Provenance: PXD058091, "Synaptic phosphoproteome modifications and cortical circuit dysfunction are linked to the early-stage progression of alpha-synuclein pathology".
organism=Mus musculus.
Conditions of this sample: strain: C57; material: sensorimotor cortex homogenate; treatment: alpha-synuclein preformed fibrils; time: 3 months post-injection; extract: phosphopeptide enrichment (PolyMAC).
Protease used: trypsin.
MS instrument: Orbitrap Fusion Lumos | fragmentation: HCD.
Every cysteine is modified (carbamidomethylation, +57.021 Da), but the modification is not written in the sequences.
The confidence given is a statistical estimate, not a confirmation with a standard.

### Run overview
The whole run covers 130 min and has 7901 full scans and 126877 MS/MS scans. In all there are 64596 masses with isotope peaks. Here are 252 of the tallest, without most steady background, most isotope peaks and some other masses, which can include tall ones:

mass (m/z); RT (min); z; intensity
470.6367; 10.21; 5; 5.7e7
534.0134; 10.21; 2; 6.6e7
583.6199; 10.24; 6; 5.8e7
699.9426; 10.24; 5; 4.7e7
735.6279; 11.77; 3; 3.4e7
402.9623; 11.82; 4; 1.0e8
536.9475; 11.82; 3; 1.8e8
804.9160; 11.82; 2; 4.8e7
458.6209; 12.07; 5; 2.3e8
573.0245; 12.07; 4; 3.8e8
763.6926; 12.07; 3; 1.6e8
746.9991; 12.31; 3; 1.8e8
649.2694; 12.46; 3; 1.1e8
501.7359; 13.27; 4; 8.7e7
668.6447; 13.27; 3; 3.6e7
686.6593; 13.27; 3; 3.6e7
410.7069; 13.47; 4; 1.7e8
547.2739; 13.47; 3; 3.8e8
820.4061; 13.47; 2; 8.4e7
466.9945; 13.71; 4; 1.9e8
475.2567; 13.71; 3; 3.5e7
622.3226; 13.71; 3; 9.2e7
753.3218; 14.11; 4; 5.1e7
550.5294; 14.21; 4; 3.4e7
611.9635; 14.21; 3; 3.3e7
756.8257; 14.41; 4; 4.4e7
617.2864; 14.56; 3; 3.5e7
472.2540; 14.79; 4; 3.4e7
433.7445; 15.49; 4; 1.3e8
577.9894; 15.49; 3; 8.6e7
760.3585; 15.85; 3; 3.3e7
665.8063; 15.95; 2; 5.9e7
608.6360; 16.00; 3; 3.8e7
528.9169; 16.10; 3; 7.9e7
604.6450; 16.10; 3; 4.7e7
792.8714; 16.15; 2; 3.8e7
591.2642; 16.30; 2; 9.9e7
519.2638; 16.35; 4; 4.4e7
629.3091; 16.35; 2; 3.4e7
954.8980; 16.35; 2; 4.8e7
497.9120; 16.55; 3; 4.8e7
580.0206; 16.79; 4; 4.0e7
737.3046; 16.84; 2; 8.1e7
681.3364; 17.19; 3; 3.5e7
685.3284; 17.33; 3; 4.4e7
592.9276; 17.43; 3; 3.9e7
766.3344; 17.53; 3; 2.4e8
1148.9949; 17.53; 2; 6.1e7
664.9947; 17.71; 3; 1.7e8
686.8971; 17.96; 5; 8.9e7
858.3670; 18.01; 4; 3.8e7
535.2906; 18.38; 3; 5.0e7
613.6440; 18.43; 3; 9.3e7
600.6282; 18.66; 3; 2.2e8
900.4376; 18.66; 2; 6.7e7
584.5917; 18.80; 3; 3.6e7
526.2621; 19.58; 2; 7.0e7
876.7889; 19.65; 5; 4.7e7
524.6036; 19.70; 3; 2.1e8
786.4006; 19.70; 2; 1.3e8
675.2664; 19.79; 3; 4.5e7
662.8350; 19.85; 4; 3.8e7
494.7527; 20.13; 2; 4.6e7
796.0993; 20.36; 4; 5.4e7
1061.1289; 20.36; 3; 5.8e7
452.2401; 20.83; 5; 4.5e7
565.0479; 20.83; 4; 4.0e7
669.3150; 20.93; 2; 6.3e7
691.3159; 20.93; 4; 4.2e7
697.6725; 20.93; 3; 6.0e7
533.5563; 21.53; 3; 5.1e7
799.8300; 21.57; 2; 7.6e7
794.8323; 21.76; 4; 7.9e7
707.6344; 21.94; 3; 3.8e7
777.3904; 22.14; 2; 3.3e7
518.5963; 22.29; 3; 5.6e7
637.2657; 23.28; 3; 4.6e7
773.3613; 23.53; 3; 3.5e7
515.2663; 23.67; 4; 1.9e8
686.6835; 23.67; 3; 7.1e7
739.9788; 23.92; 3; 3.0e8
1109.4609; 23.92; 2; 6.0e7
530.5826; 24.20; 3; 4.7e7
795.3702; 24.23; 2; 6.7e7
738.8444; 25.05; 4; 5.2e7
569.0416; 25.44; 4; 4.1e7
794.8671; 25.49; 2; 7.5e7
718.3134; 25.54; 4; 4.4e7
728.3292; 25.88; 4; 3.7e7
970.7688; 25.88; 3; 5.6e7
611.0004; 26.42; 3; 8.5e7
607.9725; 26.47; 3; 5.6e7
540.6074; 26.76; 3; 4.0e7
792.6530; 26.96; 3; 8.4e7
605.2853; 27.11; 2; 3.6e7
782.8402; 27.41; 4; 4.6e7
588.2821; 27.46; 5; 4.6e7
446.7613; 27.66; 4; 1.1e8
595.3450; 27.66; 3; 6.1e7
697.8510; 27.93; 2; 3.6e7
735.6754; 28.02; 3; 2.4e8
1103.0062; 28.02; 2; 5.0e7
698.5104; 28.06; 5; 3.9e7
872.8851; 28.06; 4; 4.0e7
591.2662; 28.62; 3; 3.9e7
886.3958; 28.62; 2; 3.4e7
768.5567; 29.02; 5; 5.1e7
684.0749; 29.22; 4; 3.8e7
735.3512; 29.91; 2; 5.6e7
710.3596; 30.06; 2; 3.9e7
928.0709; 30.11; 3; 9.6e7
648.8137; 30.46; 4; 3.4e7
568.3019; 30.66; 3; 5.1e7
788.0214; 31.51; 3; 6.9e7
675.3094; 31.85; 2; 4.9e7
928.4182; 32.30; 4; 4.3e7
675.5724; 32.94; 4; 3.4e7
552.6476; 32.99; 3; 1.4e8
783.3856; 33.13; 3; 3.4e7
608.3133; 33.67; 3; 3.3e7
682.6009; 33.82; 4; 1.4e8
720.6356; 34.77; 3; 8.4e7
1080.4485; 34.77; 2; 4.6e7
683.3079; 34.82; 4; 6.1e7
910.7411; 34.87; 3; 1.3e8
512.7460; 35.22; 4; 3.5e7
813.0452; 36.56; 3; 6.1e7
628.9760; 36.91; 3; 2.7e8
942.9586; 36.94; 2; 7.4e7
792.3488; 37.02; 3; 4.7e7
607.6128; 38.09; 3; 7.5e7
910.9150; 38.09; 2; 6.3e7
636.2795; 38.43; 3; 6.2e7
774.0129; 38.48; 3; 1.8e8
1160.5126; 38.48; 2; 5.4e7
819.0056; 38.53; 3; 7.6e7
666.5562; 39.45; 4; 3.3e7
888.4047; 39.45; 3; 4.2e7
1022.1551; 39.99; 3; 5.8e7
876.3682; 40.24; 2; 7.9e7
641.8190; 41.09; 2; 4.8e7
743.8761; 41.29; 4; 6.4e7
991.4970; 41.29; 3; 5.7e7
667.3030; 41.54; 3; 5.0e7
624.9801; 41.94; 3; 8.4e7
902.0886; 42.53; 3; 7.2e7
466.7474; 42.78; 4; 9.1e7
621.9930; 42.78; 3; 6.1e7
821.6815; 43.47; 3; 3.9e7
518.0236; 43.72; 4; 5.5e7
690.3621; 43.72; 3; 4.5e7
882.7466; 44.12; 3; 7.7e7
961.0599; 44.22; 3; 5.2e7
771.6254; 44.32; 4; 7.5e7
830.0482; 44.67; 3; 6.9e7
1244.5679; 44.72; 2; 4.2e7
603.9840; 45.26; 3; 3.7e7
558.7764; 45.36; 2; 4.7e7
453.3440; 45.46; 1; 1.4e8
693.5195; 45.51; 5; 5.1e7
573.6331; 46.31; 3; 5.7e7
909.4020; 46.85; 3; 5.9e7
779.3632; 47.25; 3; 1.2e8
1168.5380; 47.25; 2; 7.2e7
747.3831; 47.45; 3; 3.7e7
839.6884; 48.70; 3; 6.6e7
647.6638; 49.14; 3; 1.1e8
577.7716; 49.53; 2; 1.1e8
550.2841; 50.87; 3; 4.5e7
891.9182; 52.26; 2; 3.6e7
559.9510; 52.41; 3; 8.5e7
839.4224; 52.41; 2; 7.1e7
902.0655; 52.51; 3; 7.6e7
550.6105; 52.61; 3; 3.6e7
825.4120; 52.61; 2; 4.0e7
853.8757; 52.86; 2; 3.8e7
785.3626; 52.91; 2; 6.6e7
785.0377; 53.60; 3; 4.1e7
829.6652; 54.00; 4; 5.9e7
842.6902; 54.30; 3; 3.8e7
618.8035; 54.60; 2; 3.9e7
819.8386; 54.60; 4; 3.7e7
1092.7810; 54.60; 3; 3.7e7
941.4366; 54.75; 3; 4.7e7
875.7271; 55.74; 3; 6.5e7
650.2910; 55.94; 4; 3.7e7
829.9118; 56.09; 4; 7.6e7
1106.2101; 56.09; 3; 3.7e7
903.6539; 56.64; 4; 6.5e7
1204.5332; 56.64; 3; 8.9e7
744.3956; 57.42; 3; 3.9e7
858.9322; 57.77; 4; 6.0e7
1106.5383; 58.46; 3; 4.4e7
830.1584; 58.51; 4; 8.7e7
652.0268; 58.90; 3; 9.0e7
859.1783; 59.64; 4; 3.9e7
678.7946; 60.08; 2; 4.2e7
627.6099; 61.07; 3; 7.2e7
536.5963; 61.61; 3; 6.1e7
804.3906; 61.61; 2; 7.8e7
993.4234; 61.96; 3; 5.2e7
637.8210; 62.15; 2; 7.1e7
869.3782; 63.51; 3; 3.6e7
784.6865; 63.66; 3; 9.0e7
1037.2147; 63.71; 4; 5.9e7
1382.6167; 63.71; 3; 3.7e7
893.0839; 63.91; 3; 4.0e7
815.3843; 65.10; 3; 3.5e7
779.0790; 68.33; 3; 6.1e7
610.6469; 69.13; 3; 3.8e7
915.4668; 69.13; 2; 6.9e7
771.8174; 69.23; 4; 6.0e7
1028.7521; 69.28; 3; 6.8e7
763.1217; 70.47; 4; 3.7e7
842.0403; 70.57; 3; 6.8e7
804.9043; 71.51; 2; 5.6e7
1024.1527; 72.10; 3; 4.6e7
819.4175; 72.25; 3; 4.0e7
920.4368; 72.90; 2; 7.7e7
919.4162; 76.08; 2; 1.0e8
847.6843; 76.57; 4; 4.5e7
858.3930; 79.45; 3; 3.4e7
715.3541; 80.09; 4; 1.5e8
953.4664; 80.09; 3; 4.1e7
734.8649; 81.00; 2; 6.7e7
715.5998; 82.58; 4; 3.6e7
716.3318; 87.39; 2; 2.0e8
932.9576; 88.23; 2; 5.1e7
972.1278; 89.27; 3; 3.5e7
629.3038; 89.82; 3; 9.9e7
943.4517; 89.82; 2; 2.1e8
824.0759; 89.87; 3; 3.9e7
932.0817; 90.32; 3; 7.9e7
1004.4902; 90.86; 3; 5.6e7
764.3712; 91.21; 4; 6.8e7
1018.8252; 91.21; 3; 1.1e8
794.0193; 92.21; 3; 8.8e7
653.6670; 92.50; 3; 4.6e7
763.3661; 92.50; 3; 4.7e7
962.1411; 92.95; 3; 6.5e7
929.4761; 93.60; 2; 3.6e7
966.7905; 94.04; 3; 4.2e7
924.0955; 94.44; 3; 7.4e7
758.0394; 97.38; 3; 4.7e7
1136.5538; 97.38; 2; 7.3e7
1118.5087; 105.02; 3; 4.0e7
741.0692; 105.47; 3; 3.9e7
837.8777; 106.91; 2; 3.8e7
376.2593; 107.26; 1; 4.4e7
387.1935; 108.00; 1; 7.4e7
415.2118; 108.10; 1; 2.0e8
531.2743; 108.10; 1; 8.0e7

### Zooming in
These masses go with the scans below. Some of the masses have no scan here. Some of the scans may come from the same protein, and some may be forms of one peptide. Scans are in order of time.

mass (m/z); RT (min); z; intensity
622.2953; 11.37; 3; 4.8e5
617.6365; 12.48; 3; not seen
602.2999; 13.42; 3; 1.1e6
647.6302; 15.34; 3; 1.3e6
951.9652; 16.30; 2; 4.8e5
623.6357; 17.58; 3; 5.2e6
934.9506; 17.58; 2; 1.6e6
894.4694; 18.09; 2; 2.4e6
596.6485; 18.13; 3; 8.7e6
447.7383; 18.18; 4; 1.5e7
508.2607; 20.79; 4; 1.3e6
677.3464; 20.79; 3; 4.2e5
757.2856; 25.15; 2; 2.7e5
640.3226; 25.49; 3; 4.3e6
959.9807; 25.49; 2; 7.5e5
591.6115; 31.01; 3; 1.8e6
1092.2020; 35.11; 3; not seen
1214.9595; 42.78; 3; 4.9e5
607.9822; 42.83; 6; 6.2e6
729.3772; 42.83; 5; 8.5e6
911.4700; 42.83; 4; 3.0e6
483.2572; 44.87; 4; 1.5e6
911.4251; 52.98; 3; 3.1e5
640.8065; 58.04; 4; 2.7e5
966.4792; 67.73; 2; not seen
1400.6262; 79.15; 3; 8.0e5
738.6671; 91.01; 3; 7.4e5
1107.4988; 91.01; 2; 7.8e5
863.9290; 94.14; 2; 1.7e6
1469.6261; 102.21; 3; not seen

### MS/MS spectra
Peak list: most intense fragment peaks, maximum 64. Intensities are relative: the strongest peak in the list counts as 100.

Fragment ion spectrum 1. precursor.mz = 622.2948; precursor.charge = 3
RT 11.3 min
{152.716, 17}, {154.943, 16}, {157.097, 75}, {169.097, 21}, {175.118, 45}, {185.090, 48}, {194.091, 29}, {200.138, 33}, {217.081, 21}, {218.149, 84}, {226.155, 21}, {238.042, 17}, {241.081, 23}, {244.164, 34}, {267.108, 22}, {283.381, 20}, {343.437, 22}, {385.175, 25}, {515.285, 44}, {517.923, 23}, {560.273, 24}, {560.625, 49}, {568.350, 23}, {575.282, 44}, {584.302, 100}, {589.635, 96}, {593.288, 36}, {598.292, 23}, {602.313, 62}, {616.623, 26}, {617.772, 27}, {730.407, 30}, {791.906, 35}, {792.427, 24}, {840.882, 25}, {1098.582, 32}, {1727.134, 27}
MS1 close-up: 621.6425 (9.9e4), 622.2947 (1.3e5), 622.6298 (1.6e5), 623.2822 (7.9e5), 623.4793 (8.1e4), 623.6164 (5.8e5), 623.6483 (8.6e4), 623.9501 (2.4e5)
Top hit: SPSEAKS(ph)PAEAKSPAEAK
Confidence in the match: 0.85
Source protein: Neurofilament heavy polypeptide (Nefh, P19246)
Identified fragments: y6-H2O+ at 584.302 | p-H3PO4+++ at 589.635 | y2+ at 218.149 | a2+ at 157.097 | y6+ at 602.313 | b2+ at 185.090 | y5+ at 515.285 | y16-H3PO4++ at 791.906 | y2-H2O+ at 200.138 | y11+ at 1098.582 | y7+ at 730.407 | p-NH3+++ at 616.623 | y16++ at 840.882 | SE internal at 217.081 | PA internal at 169.097

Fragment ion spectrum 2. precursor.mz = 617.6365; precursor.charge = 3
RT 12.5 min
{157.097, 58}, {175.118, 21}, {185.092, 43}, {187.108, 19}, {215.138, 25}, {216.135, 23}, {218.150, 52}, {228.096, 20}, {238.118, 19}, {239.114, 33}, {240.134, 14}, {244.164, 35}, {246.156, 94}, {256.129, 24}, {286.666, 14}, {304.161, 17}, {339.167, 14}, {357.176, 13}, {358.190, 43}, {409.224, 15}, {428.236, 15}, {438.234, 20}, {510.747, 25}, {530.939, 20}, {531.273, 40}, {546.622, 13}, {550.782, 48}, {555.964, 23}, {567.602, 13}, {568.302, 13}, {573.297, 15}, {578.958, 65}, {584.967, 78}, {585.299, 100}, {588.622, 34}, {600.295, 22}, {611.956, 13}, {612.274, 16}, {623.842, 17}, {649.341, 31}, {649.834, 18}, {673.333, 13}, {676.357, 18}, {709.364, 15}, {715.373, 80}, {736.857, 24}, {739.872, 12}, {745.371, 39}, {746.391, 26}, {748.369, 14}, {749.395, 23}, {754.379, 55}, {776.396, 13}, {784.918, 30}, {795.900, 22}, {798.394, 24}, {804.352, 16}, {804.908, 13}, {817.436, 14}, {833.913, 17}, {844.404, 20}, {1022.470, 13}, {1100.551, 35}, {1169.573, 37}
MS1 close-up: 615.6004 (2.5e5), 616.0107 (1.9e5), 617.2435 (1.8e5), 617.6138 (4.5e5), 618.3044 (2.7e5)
Top hit: SPATVKS(ph)PGEAKSPSEAK
Confidence in the match: 0.99
Source protein: Neurofilament heavy polypeptide (Nefh, P19246)
Identified fragments: y12-H3PO4++ at 585.299 | p-H3PO4+++ at 584.967 | a2+ at 157.097 | y2+ at 218.150 | y11++ at 550.782 | b2+ at 185.092 | y5+ at 531.273 | y12-H3PO4+ at 1169.573 | y11+ at 1100.551 | y17+++ at 588.622 | y13-H3PO4++ at 649.341 | y16-H3PO4++ at 784.918 | y7+ at 746.391 | b3+ at 256.129 | y15++ at 798.394 | KS internal at 216.135 | y15-H3PO4++ at 749.395 | y6-H2O+ at 600.295 | b5-H2O+ at 438.234 | b3-H2O+ at 238.118 | y16++ at 833.913 | y8++ at 409.224 | y8+ at 817.436 | b4-H2O+ at 339.167 | b4+ at 357.176 | p-NH3+++ at 611.956 | b12-H3PO4++ at 568.302

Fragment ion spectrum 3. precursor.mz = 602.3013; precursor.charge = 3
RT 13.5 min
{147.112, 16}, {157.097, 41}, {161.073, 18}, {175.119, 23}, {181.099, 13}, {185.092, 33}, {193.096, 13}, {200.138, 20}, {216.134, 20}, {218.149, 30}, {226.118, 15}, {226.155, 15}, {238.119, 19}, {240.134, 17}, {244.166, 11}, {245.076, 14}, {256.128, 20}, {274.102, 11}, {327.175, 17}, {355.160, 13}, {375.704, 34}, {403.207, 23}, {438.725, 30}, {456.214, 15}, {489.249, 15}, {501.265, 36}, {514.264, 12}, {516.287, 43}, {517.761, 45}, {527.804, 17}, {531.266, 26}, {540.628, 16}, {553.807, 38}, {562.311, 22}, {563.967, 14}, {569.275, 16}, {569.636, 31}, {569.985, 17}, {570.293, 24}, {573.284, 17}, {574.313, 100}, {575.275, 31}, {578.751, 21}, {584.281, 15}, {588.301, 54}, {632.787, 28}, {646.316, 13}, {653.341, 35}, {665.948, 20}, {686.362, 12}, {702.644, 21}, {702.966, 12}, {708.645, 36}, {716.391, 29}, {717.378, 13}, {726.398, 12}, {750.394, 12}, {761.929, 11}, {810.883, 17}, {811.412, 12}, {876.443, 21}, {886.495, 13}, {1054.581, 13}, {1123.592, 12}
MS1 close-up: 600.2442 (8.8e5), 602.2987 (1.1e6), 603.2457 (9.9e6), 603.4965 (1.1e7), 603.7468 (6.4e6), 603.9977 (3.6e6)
Top hit: SPAEAKS(ph)PAAVKSPGEAK
Confidence in the match: 0.99
Source protein: Neurofilament heavy polypeptide (Nefh, P19246)
Identified fragments: y6+ at 588.301 | a2+ at 157.097 | y5+ at 501.265 | b2+ at 185.092 | p-H3PO4+++ at 569.636 | y2+ at 218.149 | y7+ at 716.391 | y12-H3PO4++ at 562.311 | b3+ at 256.128 | y2-H2O+ at 200.138 | b3-H2O+ at 238.119 | PAA internal at 240.134 | y17+++ at 573.284 | y1+ at 147.112 | y9+ at 886.495 | PGEA internal at 355.160 | y11+ at 1054.581 | y15-H3PO4++ at 726.398

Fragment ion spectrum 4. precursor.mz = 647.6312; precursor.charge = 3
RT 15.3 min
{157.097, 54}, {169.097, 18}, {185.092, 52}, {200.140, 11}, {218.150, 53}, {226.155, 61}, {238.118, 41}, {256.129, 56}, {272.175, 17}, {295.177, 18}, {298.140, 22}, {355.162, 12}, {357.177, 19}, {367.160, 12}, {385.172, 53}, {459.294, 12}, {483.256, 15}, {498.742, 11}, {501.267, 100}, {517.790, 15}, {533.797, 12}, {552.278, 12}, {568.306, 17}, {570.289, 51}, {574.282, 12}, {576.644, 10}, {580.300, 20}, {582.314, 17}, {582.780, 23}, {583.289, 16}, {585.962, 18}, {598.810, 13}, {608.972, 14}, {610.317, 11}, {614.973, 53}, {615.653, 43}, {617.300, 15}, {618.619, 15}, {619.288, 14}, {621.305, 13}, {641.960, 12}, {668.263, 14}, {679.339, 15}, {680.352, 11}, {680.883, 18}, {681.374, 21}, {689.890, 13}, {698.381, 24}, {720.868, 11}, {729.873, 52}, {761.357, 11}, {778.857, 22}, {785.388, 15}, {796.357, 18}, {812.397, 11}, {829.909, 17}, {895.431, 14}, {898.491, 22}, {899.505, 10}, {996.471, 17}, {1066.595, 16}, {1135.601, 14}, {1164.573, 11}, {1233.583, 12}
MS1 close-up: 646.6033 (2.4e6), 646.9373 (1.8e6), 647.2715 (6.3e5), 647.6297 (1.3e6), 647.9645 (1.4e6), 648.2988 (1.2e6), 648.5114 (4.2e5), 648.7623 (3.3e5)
Top hit: SPAEPKS(ph)PATVKS(ph)PGEAK
Confidence in the match: 0.99
Source protein: Neurofilament heavy polypeptide (Nefh, P19246)
Identified fragments: y5+ at 501.267 | PK internal at 226.155 | b3+ at 256.129 | a2+ at 157.097 | y2+ at 218.150 | p-H3PO4+++ at 614.973 | b4+ at 385.172 | y14-H3PO4++ at 729.873 | b2+ at 185.092 | y6-H3PO4+ at 570.289 | b3-H2O+ at 238.118 | y7-H3PO4+ at 698.381 | y11++ at 582.780 | PAE internal at 298.140 | y9-H3PO4+ at 898.491 | y14++ at 778.857 | a4+ at 357.177 | PA internal at 169.097 | y7+ at 796.357 | y16-H3PO4++ at 829.909 | y9+ at 996.471 | y11-H3PO4+ at 1066.595 | y12-H3PO4++ at 617.300 | y17+++ at 618.619 | y5-H2O+ at 483.256 | b7-H3PO4+ at 679.339 | y6+ at 668.263 | y8+ at 895.431 | y11-H3PO4++ at 533.797 | PGEA internal at 355.162 | b4-H2O+ at 367.160 | y11-NH3++ at 574.282 | p-NH3+++ at 641.960 | y12-H3PO4+ at 1233.583 | b6+ at 610.317 | y2-H2O+ at 200.140 | y9++ at 498.742 | y11+ at 1164.573

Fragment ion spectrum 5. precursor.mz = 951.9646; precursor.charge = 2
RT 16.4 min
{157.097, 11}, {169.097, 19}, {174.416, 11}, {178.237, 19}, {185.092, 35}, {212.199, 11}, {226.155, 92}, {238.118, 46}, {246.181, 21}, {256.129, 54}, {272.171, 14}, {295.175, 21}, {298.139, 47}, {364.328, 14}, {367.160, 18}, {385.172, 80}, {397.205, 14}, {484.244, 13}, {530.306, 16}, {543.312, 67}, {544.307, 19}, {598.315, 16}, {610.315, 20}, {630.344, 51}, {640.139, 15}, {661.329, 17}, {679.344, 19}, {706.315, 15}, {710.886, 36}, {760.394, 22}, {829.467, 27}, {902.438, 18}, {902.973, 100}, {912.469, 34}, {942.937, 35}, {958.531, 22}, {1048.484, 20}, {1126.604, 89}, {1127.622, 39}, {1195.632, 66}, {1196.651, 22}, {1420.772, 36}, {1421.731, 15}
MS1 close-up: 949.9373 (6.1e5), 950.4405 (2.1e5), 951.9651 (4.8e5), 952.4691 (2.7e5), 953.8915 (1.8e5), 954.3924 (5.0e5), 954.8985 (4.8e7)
Top hit: SPAEPKS(ph)PAEAKSPAEVK
Confidence in the match: 0.99
Source protein: Neurofilament heavy polypeptide (Nefh, P19246)
Identified fragments: p-H3PO4++ at 902.973 | PK internal at 226.155 | y11+ at 1126.604 | b4+ at 385.172 | y5+ at 543.312 | y12-H3PO4+ at 1195.632 | b3+ at 256.129 | y6+ at 630.344 | PAE internal at 298.139 | b3-H2O+ at 238.118 | y14-H3PO4++ at 710.886 | y14-H3PO4+ at 1420.772 | b2+ at 185.092 | y8+ at 829.467 | y9+ at 958.531 | y2+ at 246.181 | b6+ at 610.315 | PA internal at 169.097 | b7-H3PO4+ at 679.344 | b4-H2O+ at 367.160 | y12-H3PO4++ at 598.315 | PAEV internal at 397.205 | a2+ at 157.097

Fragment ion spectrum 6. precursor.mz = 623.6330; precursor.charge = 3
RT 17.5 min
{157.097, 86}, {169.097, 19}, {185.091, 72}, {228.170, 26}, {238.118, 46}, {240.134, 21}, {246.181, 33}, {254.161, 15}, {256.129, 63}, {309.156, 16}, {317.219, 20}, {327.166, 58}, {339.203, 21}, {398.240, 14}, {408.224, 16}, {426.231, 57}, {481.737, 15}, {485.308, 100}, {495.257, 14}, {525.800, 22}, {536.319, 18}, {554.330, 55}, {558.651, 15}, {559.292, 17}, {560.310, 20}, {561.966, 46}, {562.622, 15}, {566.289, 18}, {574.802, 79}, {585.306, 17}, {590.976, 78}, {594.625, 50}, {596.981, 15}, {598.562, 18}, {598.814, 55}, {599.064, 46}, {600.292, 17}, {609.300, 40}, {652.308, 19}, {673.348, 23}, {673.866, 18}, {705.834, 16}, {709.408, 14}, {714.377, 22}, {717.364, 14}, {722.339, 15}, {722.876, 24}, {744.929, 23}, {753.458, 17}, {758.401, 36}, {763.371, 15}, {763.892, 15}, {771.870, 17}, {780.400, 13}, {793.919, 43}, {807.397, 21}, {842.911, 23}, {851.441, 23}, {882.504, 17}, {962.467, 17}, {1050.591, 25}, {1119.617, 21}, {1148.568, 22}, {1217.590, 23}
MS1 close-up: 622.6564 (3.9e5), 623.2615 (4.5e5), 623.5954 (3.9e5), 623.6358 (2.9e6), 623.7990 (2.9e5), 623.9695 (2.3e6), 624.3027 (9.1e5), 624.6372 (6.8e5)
Top hit: SPAAVKS(ph)PAEAKS(ph)PAAVK
Confidence in the match: 0.99
Source protein: Neurofilament heavy polypeptide (Nefh, P19246)
Identified fragments: y5+ at 485.308 | a2+ at 157.097 | p-H3PO4+++ at 590.976 | b2+ at 185.091 | b3+ at 256.129 | b4+ at 327.166 | b5+ at 426.231 | b6+ at 554.330 | y17+++ at 594.625 | b3-H2O+ at 238.118 | y16-H3PO4++ at 793.919 | b12++ at 609.300 | y15-H3PO4++ at 758.401 | y2+ at 246.181 | y2-H2O+ at 228.170 | y11-H3PO4+ at 1050.591 | y14-H3PO4++ at 722.876 | y8+ at 851.441 | y13-H3PO4++ at 673.348 | b12+ at 1217.590 | y16++ at 842.911 | y11+ at 1148.568 | y11-H3PO4++ at 525.800 | PAAV internal at 339.203 | b12-H3PO4+ at 1119.617 | PAA internal at 240.134 | y15++ at 807.397 | b12-H3PO4++ at 560.310 | y3+ at 317.219 | PA internal at 169.097 | y6+ at 652.308 | b6-H2O+ at 536.319 | y9-H2O+ at 962.467 | y9-H3PO4+ at 882.504 | y8-H3PO4+ at 753.458 | b12-H2O++ at 600.292 | y14++ at 771.870 | b5-H2O+ at 408.224 | b4-H2O+ at 309.156 | y7-NH3+ at 763.371 | y13++ at 722.339 | y9-H2O++ at 481.737 | a5+ at 398.240 | y7+ at 780.400

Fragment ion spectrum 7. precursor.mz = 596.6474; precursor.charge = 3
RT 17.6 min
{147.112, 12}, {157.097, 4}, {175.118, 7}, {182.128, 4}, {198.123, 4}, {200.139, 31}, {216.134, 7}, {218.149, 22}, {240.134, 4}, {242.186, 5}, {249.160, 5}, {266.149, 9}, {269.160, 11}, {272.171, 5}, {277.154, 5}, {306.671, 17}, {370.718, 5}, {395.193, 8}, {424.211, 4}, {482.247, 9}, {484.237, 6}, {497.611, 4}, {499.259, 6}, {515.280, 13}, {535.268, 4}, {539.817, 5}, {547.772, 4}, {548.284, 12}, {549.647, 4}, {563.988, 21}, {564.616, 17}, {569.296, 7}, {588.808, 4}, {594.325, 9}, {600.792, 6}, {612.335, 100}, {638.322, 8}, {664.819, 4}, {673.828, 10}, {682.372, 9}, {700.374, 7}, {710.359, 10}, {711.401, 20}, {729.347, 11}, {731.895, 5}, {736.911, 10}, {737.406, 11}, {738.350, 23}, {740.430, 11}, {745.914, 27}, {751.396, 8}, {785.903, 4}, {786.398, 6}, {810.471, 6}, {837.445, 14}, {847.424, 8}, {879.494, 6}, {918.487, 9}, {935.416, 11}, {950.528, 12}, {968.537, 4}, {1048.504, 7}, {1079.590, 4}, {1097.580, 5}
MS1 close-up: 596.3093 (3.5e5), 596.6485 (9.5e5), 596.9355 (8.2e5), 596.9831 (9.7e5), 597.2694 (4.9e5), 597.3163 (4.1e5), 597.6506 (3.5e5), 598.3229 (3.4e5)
Top hit: AKS(ph)PVKEDIKPPAEAK
Confidence in the match: 0.99
Source protein: Neurofilament heavy polypeptide (Nefh, P19246)
Identified fragments: y6+ at 612.335 | b2+ at 200.139 | y14-H3PO4++ at 745.914 | y2+ at 218.149 | p-H3PO4+++ at 563.988 | y13++ at 711.401 | y6++ at 306.671 | b8-H3PO4+ at 837.445 | y5+ at 515.280 | b9-H3PO4+ at 950.528 | y1+ at 147.112 | b3-H3PO4+ at 269.160 | b14-H3PO4++ iso1 at 737.406 | y7+ at 740.430 | b8+ at 935.416 | b14-H3PO4++ at 736.911 | PVKEDI internal at 682.372 | PPA internal at 266.149 | y6-H2O+ at 594.325 | PPAE internal at 395.193 | b9+ at 1048.504 | b14++ iso1 at 786.398 | IK internal at 242.186 | b10-H3PO4++ at 539.817 | y10+ at 1097.580 | y7++ at 370.718 | b14++ at 785.903 | y9+ at 968.537 | b10++ at 588.808 | b2-H2O+ at 182.128

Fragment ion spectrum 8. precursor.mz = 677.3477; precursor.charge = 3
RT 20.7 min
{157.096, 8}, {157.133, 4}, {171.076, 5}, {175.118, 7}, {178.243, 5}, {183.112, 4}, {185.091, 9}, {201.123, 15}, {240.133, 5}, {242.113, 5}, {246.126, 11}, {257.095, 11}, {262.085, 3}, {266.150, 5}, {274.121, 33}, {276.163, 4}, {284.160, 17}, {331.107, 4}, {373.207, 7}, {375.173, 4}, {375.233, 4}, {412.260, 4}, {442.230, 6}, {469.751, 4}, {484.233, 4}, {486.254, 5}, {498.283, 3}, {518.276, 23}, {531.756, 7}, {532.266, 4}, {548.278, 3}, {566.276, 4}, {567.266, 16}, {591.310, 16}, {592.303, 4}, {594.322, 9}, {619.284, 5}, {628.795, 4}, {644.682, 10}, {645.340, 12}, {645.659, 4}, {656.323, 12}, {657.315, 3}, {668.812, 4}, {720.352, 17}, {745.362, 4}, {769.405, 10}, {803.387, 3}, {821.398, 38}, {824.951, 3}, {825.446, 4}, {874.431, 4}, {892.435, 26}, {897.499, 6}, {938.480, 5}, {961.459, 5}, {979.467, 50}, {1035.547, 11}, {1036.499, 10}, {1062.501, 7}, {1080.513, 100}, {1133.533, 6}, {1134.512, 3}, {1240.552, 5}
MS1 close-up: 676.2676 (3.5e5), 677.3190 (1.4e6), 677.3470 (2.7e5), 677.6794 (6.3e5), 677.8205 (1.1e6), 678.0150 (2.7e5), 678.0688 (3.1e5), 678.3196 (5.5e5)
Top hit: SPVKEDIKPPAEAKS(ph)PEK
Confidence in the match: 0.99
Source protein: Neurofilament heavy polypeptide (Nefh, P19246)
Identified fragments: y10-H3PO4++ at 518.276 | b3+ at 284.160 | y10++ at 567.266 | b6+ at 656.323 | y10-H3PO4+ at 1035.547 | b7+ at 769.405 | p-H3PO4+++ at 644.682 | PPAEAK internal at 594.322 | b2+ at 185.091 | a2+ at 157.096 | y3+ at 373.207 | y4-H3PO4+ at 442.230 | y10+ at 1133.533 | b8+ at 897.499 | y9-H3PO4+ at 938.480 | b3-H2O+ at 266.150 | KEDI internal at 486.254 | y9-H3PO4++ at 469.751 | y13++ at 745.362 | b4+ at 412.260 | y15-H3PO4++ iso1 at 825.446 | y15-H3PO4++ at 824.951

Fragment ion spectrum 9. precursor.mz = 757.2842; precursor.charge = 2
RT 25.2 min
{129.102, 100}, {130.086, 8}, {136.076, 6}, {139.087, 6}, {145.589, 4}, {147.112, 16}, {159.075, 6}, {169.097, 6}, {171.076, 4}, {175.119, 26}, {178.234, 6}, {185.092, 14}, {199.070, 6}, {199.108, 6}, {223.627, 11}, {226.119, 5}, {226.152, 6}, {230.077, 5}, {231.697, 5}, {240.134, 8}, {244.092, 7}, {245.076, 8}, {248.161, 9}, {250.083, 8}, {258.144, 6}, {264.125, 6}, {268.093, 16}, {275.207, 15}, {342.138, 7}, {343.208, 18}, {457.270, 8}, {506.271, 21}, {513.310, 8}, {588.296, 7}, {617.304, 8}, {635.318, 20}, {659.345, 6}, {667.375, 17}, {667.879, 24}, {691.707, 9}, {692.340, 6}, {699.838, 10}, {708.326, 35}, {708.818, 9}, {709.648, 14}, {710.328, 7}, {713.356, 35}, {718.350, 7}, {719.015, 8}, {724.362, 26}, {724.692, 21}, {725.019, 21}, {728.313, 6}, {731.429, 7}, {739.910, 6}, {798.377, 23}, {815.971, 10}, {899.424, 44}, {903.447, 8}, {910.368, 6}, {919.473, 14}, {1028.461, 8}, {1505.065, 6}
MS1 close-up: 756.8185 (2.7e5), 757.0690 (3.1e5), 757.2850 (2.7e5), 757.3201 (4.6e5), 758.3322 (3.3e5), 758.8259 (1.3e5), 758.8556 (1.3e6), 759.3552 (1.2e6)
Top hit: ASS(ph)CETYEYPAR
Confidence in the match: 0.85
Alternative assignments: AS(ph)SCETYEYPAR (0.10)
The site of the modification is ambiguous.
Source protein: GRB2-associated-binding protein 2 (Gab2, Q9Z1S8)
Identified fragments (best match): y7+ at 899.424 | y1+ at 175.119 | y6+ at 798.377 | y4+ at 506.271 | y5+ at 635.318 | y3+ at 343.208 | y8+ at 1028.461 | y5-H2O+ at 617.304 | b2+ at 159.075 | immonium Y at 136.076

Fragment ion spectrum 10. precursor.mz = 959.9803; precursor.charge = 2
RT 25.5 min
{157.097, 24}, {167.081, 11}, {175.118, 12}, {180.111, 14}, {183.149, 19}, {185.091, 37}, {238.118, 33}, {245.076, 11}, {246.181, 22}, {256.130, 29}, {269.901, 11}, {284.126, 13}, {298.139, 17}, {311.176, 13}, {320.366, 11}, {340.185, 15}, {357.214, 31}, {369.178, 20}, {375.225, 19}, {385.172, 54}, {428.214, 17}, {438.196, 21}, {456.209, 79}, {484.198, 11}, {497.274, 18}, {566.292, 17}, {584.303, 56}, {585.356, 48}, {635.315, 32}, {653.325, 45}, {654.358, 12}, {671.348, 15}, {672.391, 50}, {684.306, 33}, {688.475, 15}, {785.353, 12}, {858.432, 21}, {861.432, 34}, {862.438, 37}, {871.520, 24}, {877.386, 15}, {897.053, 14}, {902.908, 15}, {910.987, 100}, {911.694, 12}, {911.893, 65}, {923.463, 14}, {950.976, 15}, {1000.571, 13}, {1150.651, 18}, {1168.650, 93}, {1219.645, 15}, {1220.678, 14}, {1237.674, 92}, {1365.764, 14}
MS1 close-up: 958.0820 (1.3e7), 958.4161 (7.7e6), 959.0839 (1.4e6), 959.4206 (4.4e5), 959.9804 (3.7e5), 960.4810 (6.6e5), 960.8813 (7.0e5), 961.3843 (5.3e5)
Top hit: SPAEAKS(ph)PAEAKSPIEVK
Confidence in the match: 0.99
Source protein: Neurofilament heavy polypeptide (Nefh, P19246)
Identified fragments: p-H3PO4++ at 910.987 | y11+ at 1168.650 | y12-H3PO4+ at 1237.674 | b5+ at 456.209 | b6+ at 584.303 | b4+ at 385.172 | y6+ at 672.391 | y5+ at 585.356 | b7-H3PO4+ at 653.325 | b2+ at 185.091 | b3-H2O+ at 238.118 | y3-H2O+ at 357.214 | b3+ at 256.130 | y8+ at 871.520 | a2+ at 157.097 | y2+ at 246.181 | b5-H2O+ at 438.196 | PAEA internal at 369.178 | y3+ at 375.225 | y11-H2O+ at 1150.651 | PAEAK internal at 497.274 | a5+ at 428.214 | b6-H2O+ at 566.292 | PAE internal at 298.139 | PIE internal at 340.185 | p-H2O++ at 950.976 | y13-H3PO4+ at 1365.764 | y9+ at 1000.571 | b2-H2O+ at 167.081

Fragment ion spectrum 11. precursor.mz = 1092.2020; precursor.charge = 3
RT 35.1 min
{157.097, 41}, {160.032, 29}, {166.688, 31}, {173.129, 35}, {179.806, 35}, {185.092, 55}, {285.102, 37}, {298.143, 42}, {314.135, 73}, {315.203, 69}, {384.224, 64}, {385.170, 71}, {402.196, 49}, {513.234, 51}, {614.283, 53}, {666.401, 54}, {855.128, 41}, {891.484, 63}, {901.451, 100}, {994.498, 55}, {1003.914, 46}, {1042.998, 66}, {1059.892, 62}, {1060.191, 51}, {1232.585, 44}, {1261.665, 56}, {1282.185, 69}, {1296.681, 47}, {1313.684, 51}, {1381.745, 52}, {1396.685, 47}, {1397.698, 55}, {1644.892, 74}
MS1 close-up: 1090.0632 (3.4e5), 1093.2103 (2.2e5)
Top hit: SPEAQTPVQEEAKHPTDIRPPEQVKS(ph)PAK
Confidence in the match: 0.90
Source protein: Neurofilament heavy polypeptide (Nefh, P19246)
Identified fragments: y15-H3PO4+ at 1644.892 | b3+ at 314.135 | b4+ at 385.170 | y3+ at 315.203 | y23-H3PO4++ at 1282.185 | y4-H3PO4+ at 384.224 | y16-H3PO4++ at 891.484 | b2+ at 185.092 | y12-H3PO4++ at 666.401 | b6+ at 614.283 | b5+ at 513.234 | a2+ at 157.097

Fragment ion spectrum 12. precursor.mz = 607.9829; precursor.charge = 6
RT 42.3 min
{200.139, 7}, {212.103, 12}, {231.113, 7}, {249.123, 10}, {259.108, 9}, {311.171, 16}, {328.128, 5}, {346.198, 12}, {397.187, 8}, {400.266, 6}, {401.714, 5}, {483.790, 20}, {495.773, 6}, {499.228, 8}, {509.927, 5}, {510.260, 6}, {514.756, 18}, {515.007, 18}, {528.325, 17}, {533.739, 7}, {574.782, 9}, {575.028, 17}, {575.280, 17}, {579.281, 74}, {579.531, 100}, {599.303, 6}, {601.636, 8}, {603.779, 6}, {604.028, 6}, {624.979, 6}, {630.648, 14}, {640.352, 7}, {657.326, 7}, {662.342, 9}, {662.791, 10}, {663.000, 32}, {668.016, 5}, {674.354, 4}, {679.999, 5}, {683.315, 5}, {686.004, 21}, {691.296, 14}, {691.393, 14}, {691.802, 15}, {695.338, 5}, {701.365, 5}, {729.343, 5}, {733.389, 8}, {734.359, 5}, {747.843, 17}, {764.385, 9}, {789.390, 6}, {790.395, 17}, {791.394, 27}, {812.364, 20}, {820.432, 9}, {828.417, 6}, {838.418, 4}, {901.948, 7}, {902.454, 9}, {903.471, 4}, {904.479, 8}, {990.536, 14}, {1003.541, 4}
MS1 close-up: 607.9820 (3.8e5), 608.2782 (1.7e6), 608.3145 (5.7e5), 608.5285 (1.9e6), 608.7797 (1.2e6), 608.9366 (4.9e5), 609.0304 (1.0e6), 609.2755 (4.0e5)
Top hit: AKPLDVKS(ph)PEAQTPVQEEAKHPTDIRPPEQVK
Confidence in the match: 0.45
Alternative assignments: AKPLDVKSPEAQT(ph)PVQEEAKHPTDIRPPEQVK (0.15)
The site of the modification is ambiguous.
Source protein: Neurofilament heavy polypeptide (Nefh, P19246), if the peptide is right
Identified fragments (best match): y8++ at 483.790 | y19+++ at 733.389 | b2+ at 200.139 | y11++ at 640.352 | y17+++ at 668.016

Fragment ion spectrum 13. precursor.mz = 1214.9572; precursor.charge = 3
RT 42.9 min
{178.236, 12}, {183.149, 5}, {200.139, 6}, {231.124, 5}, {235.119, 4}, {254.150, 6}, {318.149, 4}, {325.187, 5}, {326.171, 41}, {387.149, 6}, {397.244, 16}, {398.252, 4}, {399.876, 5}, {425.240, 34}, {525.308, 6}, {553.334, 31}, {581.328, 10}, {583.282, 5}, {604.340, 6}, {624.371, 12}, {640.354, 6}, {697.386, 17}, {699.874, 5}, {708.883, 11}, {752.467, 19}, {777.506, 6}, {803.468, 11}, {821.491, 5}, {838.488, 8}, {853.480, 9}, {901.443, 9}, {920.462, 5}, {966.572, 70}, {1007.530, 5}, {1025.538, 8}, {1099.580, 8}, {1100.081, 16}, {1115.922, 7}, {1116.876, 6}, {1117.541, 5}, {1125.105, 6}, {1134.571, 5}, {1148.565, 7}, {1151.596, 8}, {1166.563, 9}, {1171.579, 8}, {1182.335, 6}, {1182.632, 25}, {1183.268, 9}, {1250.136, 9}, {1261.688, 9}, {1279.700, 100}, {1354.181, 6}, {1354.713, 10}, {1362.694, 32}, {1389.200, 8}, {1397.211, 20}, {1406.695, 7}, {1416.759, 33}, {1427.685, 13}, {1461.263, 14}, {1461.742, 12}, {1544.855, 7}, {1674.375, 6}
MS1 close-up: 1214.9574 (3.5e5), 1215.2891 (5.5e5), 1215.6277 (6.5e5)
Top hit: AKPLDVKS(ph)PEAQTPVQEEAKHPTDIRPPEQVK
Confidence in the match: 0.90
Source protein: Neurofilament heavy polypeptide (Nefh, P19246)
Identified fragments: y11+ at 1279.700 | y8+ at 966.572 | PLD internal at 326.171 | PLDV internal at 425.240 | y12+ at 1416.759 | y24++ at 1362.694 | PLDVK internal at 553.334 | y25-H3PO4++ at 1397.211 | b7+ at 752.467 | y6+ at 697.386 | y19++ iso1 at 1100.081 | y26-H3PO4++ at 1461.263 | b13-H2O+ at 1427.685 | b6+ at 624.371 | y12++ at 708.883 | y11-H2O+ at 1261.688 | y7+ at 853.480 | y19++ at 1099.580 | y13+ at 1544.855 | y24-NH3++ at 1354.181 | QEE internal at 387.149 | y11++ at 640.354 | b5-H2O++ at 254.150 | b2+ at 200.139 | b5+ at 525.308 | b8-H3PO4+ at 821.491 | PVQ internal at 325.187 | y12-H2O++ at 699.874 | HP internal at 235.119

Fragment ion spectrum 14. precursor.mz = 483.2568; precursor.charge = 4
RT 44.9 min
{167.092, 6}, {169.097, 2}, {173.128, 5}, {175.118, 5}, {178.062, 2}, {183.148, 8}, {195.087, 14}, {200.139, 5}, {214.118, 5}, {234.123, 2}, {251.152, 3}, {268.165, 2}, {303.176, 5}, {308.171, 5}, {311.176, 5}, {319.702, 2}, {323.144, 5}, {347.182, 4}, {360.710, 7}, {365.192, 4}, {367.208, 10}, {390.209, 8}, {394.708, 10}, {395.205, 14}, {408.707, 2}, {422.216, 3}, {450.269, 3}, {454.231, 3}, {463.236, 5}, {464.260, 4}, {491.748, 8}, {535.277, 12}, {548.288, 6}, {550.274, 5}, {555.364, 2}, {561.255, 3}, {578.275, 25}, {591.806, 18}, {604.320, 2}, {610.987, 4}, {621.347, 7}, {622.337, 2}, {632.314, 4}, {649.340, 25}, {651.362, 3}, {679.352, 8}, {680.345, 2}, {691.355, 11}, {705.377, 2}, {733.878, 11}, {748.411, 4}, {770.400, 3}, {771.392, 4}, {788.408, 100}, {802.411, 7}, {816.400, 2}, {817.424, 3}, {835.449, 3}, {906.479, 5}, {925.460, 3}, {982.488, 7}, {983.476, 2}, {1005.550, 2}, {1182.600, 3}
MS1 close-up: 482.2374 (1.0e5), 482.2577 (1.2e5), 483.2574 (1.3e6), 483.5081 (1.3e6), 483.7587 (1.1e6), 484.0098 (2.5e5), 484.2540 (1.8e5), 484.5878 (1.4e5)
Top hit: VNIHGGAVSLGHPIGMSGAR
Confidence in the match: 0.99
Source protein: Acetyl-CoA acetyltransferase, mitochondrial (Acat1, Q8QZT1)
Identified fragments: y8+ at 788.408 | b7+ at 649.340 | y6+ at 578.275 | y12++ at 591.806 | SLGH internal at 395.205 | HG internal at 195.087 | y17+++ at 535.277 | y7+ at 691.355 | y16++ at 733.878 | y8++ at 394.708 | y4+ at 390.209 | y10++ at 491.748 | y10+ at 982.488 | y17++ at 802.411 | a7+ at 621.347 | HG-CO internal at 167.092 | y11++ at 548.288 | y1+ at 175.118 | IHG internal at 308.171 | y9++ at 463.236 | HGGA internal at 323.144 | b2+ at 214.118 | y3+ at 303.176 | b7-NH3+ at 632.314 | y8-NH3+ at 771.392 | y19+++ at 610.987 | b8+ at 748.411 | b4+ at 464.260 | NIH internal at 365.192 | NIHG internal at 422.216 | y8-H2O+ at 770.400 | y6-NH3+ at 561.255 | y9-H2O++ at 454.231 | y12+ at 1182.600 | b9-H2O+ at 817.424 | y9+ at 925.460 | IH internal at 251.152 | b9+ at 835.449 | b15++ at 705.377 | PIG internal at 268.165 | b11+ at 1005.550

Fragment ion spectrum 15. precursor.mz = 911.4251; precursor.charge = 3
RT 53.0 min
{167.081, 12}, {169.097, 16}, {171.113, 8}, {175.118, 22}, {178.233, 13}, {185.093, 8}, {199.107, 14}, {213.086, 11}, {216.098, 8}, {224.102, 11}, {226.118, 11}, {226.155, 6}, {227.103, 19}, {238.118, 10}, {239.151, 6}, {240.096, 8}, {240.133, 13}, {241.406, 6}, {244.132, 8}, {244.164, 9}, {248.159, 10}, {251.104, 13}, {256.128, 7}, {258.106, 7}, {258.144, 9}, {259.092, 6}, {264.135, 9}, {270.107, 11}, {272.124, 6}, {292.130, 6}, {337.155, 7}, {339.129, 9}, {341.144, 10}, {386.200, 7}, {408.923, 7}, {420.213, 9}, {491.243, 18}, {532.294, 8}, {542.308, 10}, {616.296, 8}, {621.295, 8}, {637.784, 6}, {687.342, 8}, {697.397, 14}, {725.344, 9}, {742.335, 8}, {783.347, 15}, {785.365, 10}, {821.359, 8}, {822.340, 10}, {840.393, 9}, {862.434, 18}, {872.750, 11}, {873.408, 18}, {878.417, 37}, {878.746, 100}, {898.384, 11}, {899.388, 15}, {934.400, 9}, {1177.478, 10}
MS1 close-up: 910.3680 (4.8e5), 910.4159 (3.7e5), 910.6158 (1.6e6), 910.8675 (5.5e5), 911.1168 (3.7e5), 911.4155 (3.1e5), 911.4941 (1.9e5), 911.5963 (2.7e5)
Top hit: not identified

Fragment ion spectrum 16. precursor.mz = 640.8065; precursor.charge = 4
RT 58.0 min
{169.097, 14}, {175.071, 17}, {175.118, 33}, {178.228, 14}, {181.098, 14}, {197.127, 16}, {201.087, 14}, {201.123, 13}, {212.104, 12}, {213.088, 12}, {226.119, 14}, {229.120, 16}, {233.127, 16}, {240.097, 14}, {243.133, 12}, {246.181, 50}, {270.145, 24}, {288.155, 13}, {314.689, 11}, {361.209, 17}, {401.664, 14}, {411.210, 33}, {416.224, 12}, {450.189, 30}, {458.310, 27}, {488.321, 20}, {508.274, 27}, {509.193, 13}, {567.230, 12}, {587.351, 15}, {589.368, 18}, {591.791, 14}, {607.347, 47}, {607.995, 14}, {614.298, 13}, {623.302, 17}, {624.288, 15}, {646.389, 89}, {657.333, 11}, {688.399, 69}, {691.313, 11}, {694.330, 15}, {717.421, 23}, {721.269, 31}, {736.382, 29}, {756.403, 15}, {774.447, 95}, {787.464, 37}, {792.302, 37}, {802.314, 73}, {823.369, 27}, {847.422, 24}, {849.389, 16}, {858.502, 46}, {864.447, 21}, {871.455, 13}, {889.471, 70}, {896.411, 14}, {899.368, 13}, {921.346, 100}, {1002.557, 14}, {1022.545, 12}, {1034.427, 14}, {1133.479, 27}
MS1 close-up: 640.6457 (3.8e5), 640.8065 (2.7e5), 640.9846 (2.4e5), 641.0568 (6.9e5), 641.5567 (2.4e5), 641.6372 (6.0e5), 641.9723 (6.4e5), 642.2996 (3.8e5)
Top hit: SSILES(ph)PKKCSN(deam)GVQQEVFDVK
Confidence in the match: 0.55
Alternative assignments: SSILES(ph)PKKCSNGVQ(deam)QEVFDVK (0.15); SSILES(ph)PKKCSNGVQQEVFDVK picked at isotope +1 (0.15)
A deamidated peptide is hard to tell from a heavier isotope of the unmodified one.
Source protein: Formin-2 (Fmn2, Q9JL04)
Identified fragments (best match): y2+ at 246.181 | y5+ at 607.347 | y6+ at 736.382 | y4+ at 508.274 | b3-H2O+ at 270.145 | y7-NH3+ at 847.422 | y7+ at 864.447 | b2+ at 175.071 | y11-H2O++ at 623.302 | y3+ at 361.209 | b3+ at 288.155

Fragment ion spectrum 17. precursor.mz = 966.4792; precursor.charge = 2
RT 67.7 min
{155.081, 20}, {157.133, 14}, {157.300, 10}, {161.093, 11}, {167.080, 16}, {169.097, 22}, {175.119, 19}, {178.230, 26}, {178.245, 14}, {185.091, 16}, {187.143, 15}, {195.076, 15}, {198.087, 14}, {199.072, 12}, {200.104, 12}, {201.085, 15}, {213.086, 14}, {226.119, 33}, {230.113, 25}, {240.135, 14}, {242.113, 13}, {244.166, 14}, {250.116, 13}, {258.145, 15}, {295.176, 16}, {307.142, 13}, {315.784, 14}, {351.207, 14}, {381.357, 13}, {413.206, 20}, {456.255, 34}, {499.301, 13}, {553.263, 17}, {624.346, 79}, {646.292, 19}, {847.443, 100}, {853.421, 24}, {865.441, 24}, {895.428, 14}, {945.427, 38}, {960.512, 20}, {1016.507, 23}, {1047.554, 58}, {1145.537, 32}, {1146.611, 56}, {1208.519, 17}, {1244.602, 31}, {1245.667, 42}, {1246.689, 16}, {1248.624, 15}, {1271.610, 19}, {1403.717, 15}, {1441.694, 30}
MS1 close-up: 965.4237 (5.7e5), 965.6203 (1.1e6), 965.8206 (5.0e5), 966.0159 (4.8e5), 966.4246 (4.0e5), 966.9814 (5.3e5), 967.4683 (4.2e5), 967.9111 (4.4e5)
Top hit: ESITSAVVSLPGS(ph)PAPSPR
Confidence in the match: 0.90
Source protein: Formin-2 (Fmn2, Q9JL04)
Identified fragments: y9-H3PO4+ at 847.443 | y6+ at 624.346 | y11-H3PO4+ at 1047.554 | y9+ at 945.427 | y4+ at 456.255 | y11+ at 1145.537 | y12+ at 1244.602 | PA internal at 169.097 | PG internal at 155.081 | b4-H2O+ at 413.206 | y1+ at 175.119 | PS internal at 185.091 | PS-H2O internal at 167.080 | SAV internal at 258.145 | SAV-H2O internal at 240.135 | b2-H2O+ at 199.072

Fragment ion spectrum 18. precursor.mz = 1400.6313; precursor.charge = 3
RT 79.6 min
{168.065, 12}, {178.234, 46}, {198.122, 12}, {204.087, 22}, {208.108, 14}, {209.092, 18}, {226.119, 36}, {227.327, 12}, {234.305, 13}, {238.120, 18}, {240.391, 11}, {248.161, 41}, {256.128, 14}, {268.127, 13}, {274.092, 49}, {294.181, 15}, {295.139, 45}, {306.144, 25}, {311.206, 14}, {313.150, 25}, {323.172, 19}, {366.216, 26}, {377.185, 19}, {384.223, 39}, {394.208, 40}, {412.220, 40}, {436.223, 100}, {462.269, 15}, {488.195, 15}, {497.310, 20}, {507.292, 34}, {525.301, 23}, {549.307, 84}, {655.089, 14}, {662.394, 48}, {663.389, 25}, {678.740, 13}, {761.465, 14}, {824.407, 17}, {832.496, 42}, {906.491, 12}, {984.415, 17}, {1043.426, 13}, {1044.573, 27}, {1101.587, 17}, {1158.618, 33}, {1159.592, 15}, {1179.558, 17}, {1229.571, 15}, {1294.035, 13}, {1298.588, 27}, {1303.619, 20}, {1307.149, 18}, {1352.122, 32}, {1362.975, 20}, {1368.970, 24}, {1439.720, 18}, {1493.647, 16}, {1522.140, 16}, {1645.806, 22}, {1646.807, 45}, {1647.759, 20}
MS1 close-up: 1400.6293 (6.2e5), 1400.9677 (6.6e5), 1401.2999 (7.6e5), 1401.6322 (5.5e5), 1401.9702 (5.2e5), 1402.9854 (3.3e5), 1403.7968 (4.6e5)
Top hit: not identified

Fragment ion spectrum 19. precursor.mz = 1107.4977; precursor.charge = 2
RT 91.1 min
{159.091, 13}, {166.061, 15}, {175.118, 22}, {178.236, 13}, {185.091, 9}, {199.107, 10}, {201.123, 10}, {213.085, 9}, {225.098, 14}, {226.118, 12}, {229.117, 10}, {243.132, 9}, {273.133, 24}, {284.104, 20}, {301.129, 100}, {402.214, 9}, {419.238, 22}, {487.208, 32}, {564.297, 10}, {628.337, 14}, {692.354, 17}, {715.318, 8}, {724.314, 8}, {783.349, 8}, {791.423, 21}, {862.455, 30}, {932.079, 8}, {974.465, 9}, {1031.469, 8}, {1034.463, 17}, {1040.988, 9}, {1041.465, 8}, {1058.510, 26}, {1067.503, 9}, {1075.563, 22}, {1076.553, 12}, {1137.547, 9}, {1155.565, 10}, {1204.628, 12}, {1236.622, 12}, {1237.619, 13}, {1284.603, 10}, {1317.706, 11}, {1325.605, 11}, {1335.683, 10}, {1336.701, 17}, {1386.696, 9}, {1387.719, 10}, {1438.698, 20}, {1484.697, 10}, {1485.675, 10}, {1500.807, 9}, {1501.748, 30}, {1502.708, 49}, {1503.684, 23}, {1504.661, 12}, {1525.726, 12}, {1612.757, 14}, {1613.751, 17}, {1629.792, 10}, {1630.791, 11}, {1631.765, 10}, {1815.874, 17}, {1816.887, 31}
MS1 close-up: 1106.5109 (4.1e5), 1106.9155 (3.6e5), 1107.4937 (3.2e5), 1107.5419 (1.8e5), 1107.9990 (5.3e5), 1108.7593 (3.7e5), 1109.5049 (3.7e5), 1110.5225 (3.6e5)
Top hit: YHWQDS(ph)LENVAVCLPFR
Confidence in the match: 0.99
Source protein: Protein ZNF365 (Znf365, Q8BG89)
Identified fragments: b2+ at 301.129 | b3+ at 487.208 | y15-H3PO4+ iso1 at 1816.887 | y7+ at 862.455 | y13-H3PO4+ at 1501.748 | p-H3PO4++ at 1058.510 | a2+ at 273.133 | y9+ at 1075.563 | y1+ at 175.118 | y3+ at 419.238 | y6+ at 791.423 | y5+ at 692.354 | y15-H3PO4+ at 1815.874 | immonium W at 159.091 | y10+ at 1204.628 | y14-H3PO4+ iso1 at 1630.791 | b11-H3PO4+ at 1325.605 | y11+ at 1317.706 | y12+ at 1484.697 | y14-H3PO4+ at 1629.792 | y12-H3PO4+ at 1386.696 | y3-NH3+ at 402.214 | LE internal at 243.132

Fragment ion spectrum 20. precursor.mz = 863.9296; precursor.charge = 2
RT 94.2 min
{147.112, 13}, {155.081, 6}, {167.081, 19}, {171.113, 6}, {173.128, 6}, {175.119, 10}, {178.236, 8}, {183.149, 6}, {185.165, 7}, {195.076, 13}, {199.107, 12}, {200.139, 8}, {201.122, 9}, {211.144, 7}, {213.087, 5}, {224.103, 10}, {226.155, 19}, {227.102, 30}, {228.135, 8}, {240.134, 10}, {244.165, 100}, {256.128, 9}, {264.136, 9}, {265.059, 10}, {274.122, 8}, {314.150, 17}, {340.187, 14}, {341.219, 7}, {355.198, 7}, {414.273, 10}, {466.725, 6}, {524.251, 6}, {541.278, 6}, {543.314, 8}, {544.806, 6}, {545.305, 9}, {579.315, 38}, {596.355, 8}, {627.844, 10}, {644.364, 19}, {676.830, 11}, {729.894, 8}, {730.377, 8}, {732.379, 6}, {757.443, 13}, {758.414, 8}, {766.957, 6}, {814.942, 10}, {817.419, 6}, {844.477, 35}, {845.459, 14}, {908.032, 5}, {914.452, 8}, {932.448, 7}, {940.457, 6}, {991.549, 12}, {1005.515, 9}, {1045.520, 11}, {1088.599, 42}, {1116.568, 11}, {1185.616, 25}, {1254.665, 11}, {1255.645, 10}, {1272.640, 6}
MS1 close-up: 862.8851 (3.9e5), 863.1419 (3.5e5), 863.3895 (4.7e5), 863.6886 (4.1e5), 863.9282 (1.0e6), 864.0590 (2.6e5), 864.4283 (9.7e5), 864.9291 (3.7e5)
Top hit: IGFGPS(ph)PFSLTEGLPK
Confidence in the match: 0.99
Source protein: Neurofilament heavy polypeptide (Nefh, P19246)
Identified fragments: y2+ at 244.165 | y10+ at 1088.599 | y11-H3PO4++ at 579.315 | y8+ at 844.477 | y6+ at 644.364 | y2-H2O+ at 226.155 | y1+ at 147.112 | y7+ at 757.443 | y9+ at 991.549 | y12-H3PO4+ at 1254.665 | y12++ at 676.830 | y4+ at 414.273 | p-H3PO4++ at 814.942 | PS(ph) internal at 265.059 | y12-H3PO4++ at 627.844 | y10++ iso1 at 545.305 | SL internal at 201.122 | y14-H3PO4++ at 729.894 | y5+ at 543.314 | LP internal at 211.144 | y10++ at 544.806 | b2+ at 171.113 | SL-CO internal at 173.128 | b6-H3PO4+ at 541.278 | LP-CO internal at 183.149 | GP internal at 155.081 | b13-H3PO4+ at 1272.640

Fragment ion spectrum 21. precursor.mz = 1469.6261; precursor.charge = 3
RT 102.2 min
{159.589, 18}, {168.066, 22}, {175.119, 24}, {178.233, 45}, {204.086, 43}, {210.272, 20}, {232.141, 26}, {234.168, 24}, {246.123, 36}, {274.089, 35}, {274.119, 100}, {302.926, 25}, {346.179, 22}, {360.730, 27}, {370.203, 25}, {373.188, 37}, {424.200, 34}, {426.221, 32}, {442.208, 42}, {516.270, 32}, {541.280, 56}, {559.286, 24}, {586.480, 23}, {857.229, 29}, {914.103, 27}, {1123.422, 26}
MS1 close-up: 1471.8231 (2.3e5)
Top hit: SWVSVVAFDPYTTSVEES(ph)DPMEFSGSDEDFQDLLHFGR picked at isotope +1
Confidence in the match: 0.15
Alternative assignments: SWVSVVAFDPYTTSVEESDPMEFSGS(ph)DEDFQDLLHFGR picked at isotope +1 (0.10); SWVSVVAFDPYTTS(ph)VEESDPMEFSGSDEDFQDLLHFGR picked at isotope +1 (0.10); SWVSVVAFDPYTTSVEESDPMEFS(ph)GSDEDFQDLLHFGR picked at isotope +1 (0.10)
The site of the modification is ambiguous.
Source protein: WD repeat-containing protein 20 (Wdr20, Q3UWE6), if the peptide is right
Identified fragments (best match): b2+ at 274.119 | b5-H2O+ at 541.280 | b4-H2O+ at 442.208 | b3+ at 373.188 | a2+ at 246.123 | y4+ at 516.270 | y2+ at 232.141 | y1+ at 175.119 | b5+ at 559.286

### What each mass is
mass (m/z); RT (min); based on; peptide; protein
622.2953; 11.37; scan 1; SPSEAKS(ph)PAEAKSPAEAK; Nefh
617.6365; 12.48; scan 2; SPATVKS(ph)PGEAKSPSEAK; Nefh
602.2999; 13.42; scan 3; SPAEAKS(ph)PAAVKSPGEAK; Nefh
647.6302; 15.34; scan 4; SPAEPKS(ph)PATVKS(ph)PGEAK; Nefh
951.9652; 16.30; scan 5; SPAEPKS(ph)PAEAKSPAEVK; Nefh
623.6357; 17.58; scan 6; SPAAVKS(ph)PAEAKS(ph)PAAVK; Nefh
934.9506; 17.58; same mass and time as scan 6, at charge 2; SPAAVKS(ph)PAEAKS(ph)PAAVK; Nefh
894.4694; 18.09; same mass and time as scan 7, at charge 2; AKS(ph)PVKEDIKPPAEAK; Nefh
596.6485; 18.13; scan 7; AKS(ph)PVKEDIKPPAEAK; Nefh
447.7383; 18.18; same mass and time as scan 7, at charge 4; AKS(ph)PVKEDIKPPAEAK; Nefh
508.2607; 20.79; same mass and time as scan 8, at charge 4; SPVKEDIKPPAEAKS(ph)PEK; Nefh
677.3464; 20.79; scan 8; SPVKEDIKPPAEAKS(ph)PEK; Nefh
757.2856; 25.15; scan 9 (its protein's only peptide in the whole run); ASS(ph)CETYEYPAR (site uncertain); Gab2 (rests on one peptide)
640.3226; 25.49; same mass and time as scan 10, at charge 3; SPAEAKS(ph)PAEAKSPIEVK; Nefh
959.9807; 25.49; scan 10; SPAEAKS(ph)PAEAKSPIEVK; Nefh
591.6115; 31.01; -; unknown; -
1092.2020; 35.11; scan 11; SPEAQTPVQEEAKHPTDIRPPEQVKS(ph)PAK; Nefh
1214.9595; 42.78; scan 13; AKPLDVKS(ph)PEAQTPVQEEAKHPTDIRPPEQVK; Nefh
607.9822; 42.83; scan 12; AKPLDVKS(ph)PEAQTPVQEEAKHPTDIRPPEQVK (only a guess); Nefh, if the peptide is right
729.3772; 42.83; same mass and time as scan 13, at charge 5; AKPLDVKS(ph)PEAQTPVQEEAKHPTDIRPPEQVK; Nefh
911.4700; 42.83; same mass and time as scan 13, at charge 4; AKPLDVKS(ph)PEAQTPVQEEAKHPTDIRPPEQVK; Nefh
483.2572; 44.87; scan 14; VNIHGGAVSLGHPIGMSGAR; Acat1
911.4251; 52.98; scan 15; unknown; -
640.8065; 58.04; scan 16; SSILES(ph)PKKCSN(deam)GVQQEVFDVK (uncertain); Fmn2
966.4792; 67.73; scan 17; ESITSAVVSLPGS(ph)PAPSPR; Fmn2
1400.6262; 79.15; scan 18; unknown; -
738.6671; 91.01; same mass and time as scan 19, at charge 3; YHWQDS(ph)LENVAVCLPFR; Znf365
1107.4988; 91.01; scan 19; YHWQDS(ph)LENVAVCLPFR; Znf365
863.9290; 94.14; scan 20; IGFGPS(ph)PFSLTEGLPK; Nefh
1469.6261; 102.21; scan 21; SWVSVVAFDPYTTSVEES(ph)DPMEFSGSDEDFQDLLHFGR picked at isotope +1 (only a guess); Wdr20, if the peptide is right

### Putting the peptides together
- Scans 1, 2, 3, 4, 5, 6, 7, 8, 10, 11, 13 and 20: 12 peptides of Neurofilament heavy polypeptide (Nefh, P19246). These scans cover residues 411-426, 577-612, 685-702, 721-744, 751-768, 793-812 and 827-862 of its 1090 residues. Scan 12 may belong here too.
- Scans 16 and 17: 2 peptides of Formin-2 (Fmn2, Q9JL04). These scans cover residues 365-383 and 624-645 of its 1578 residues.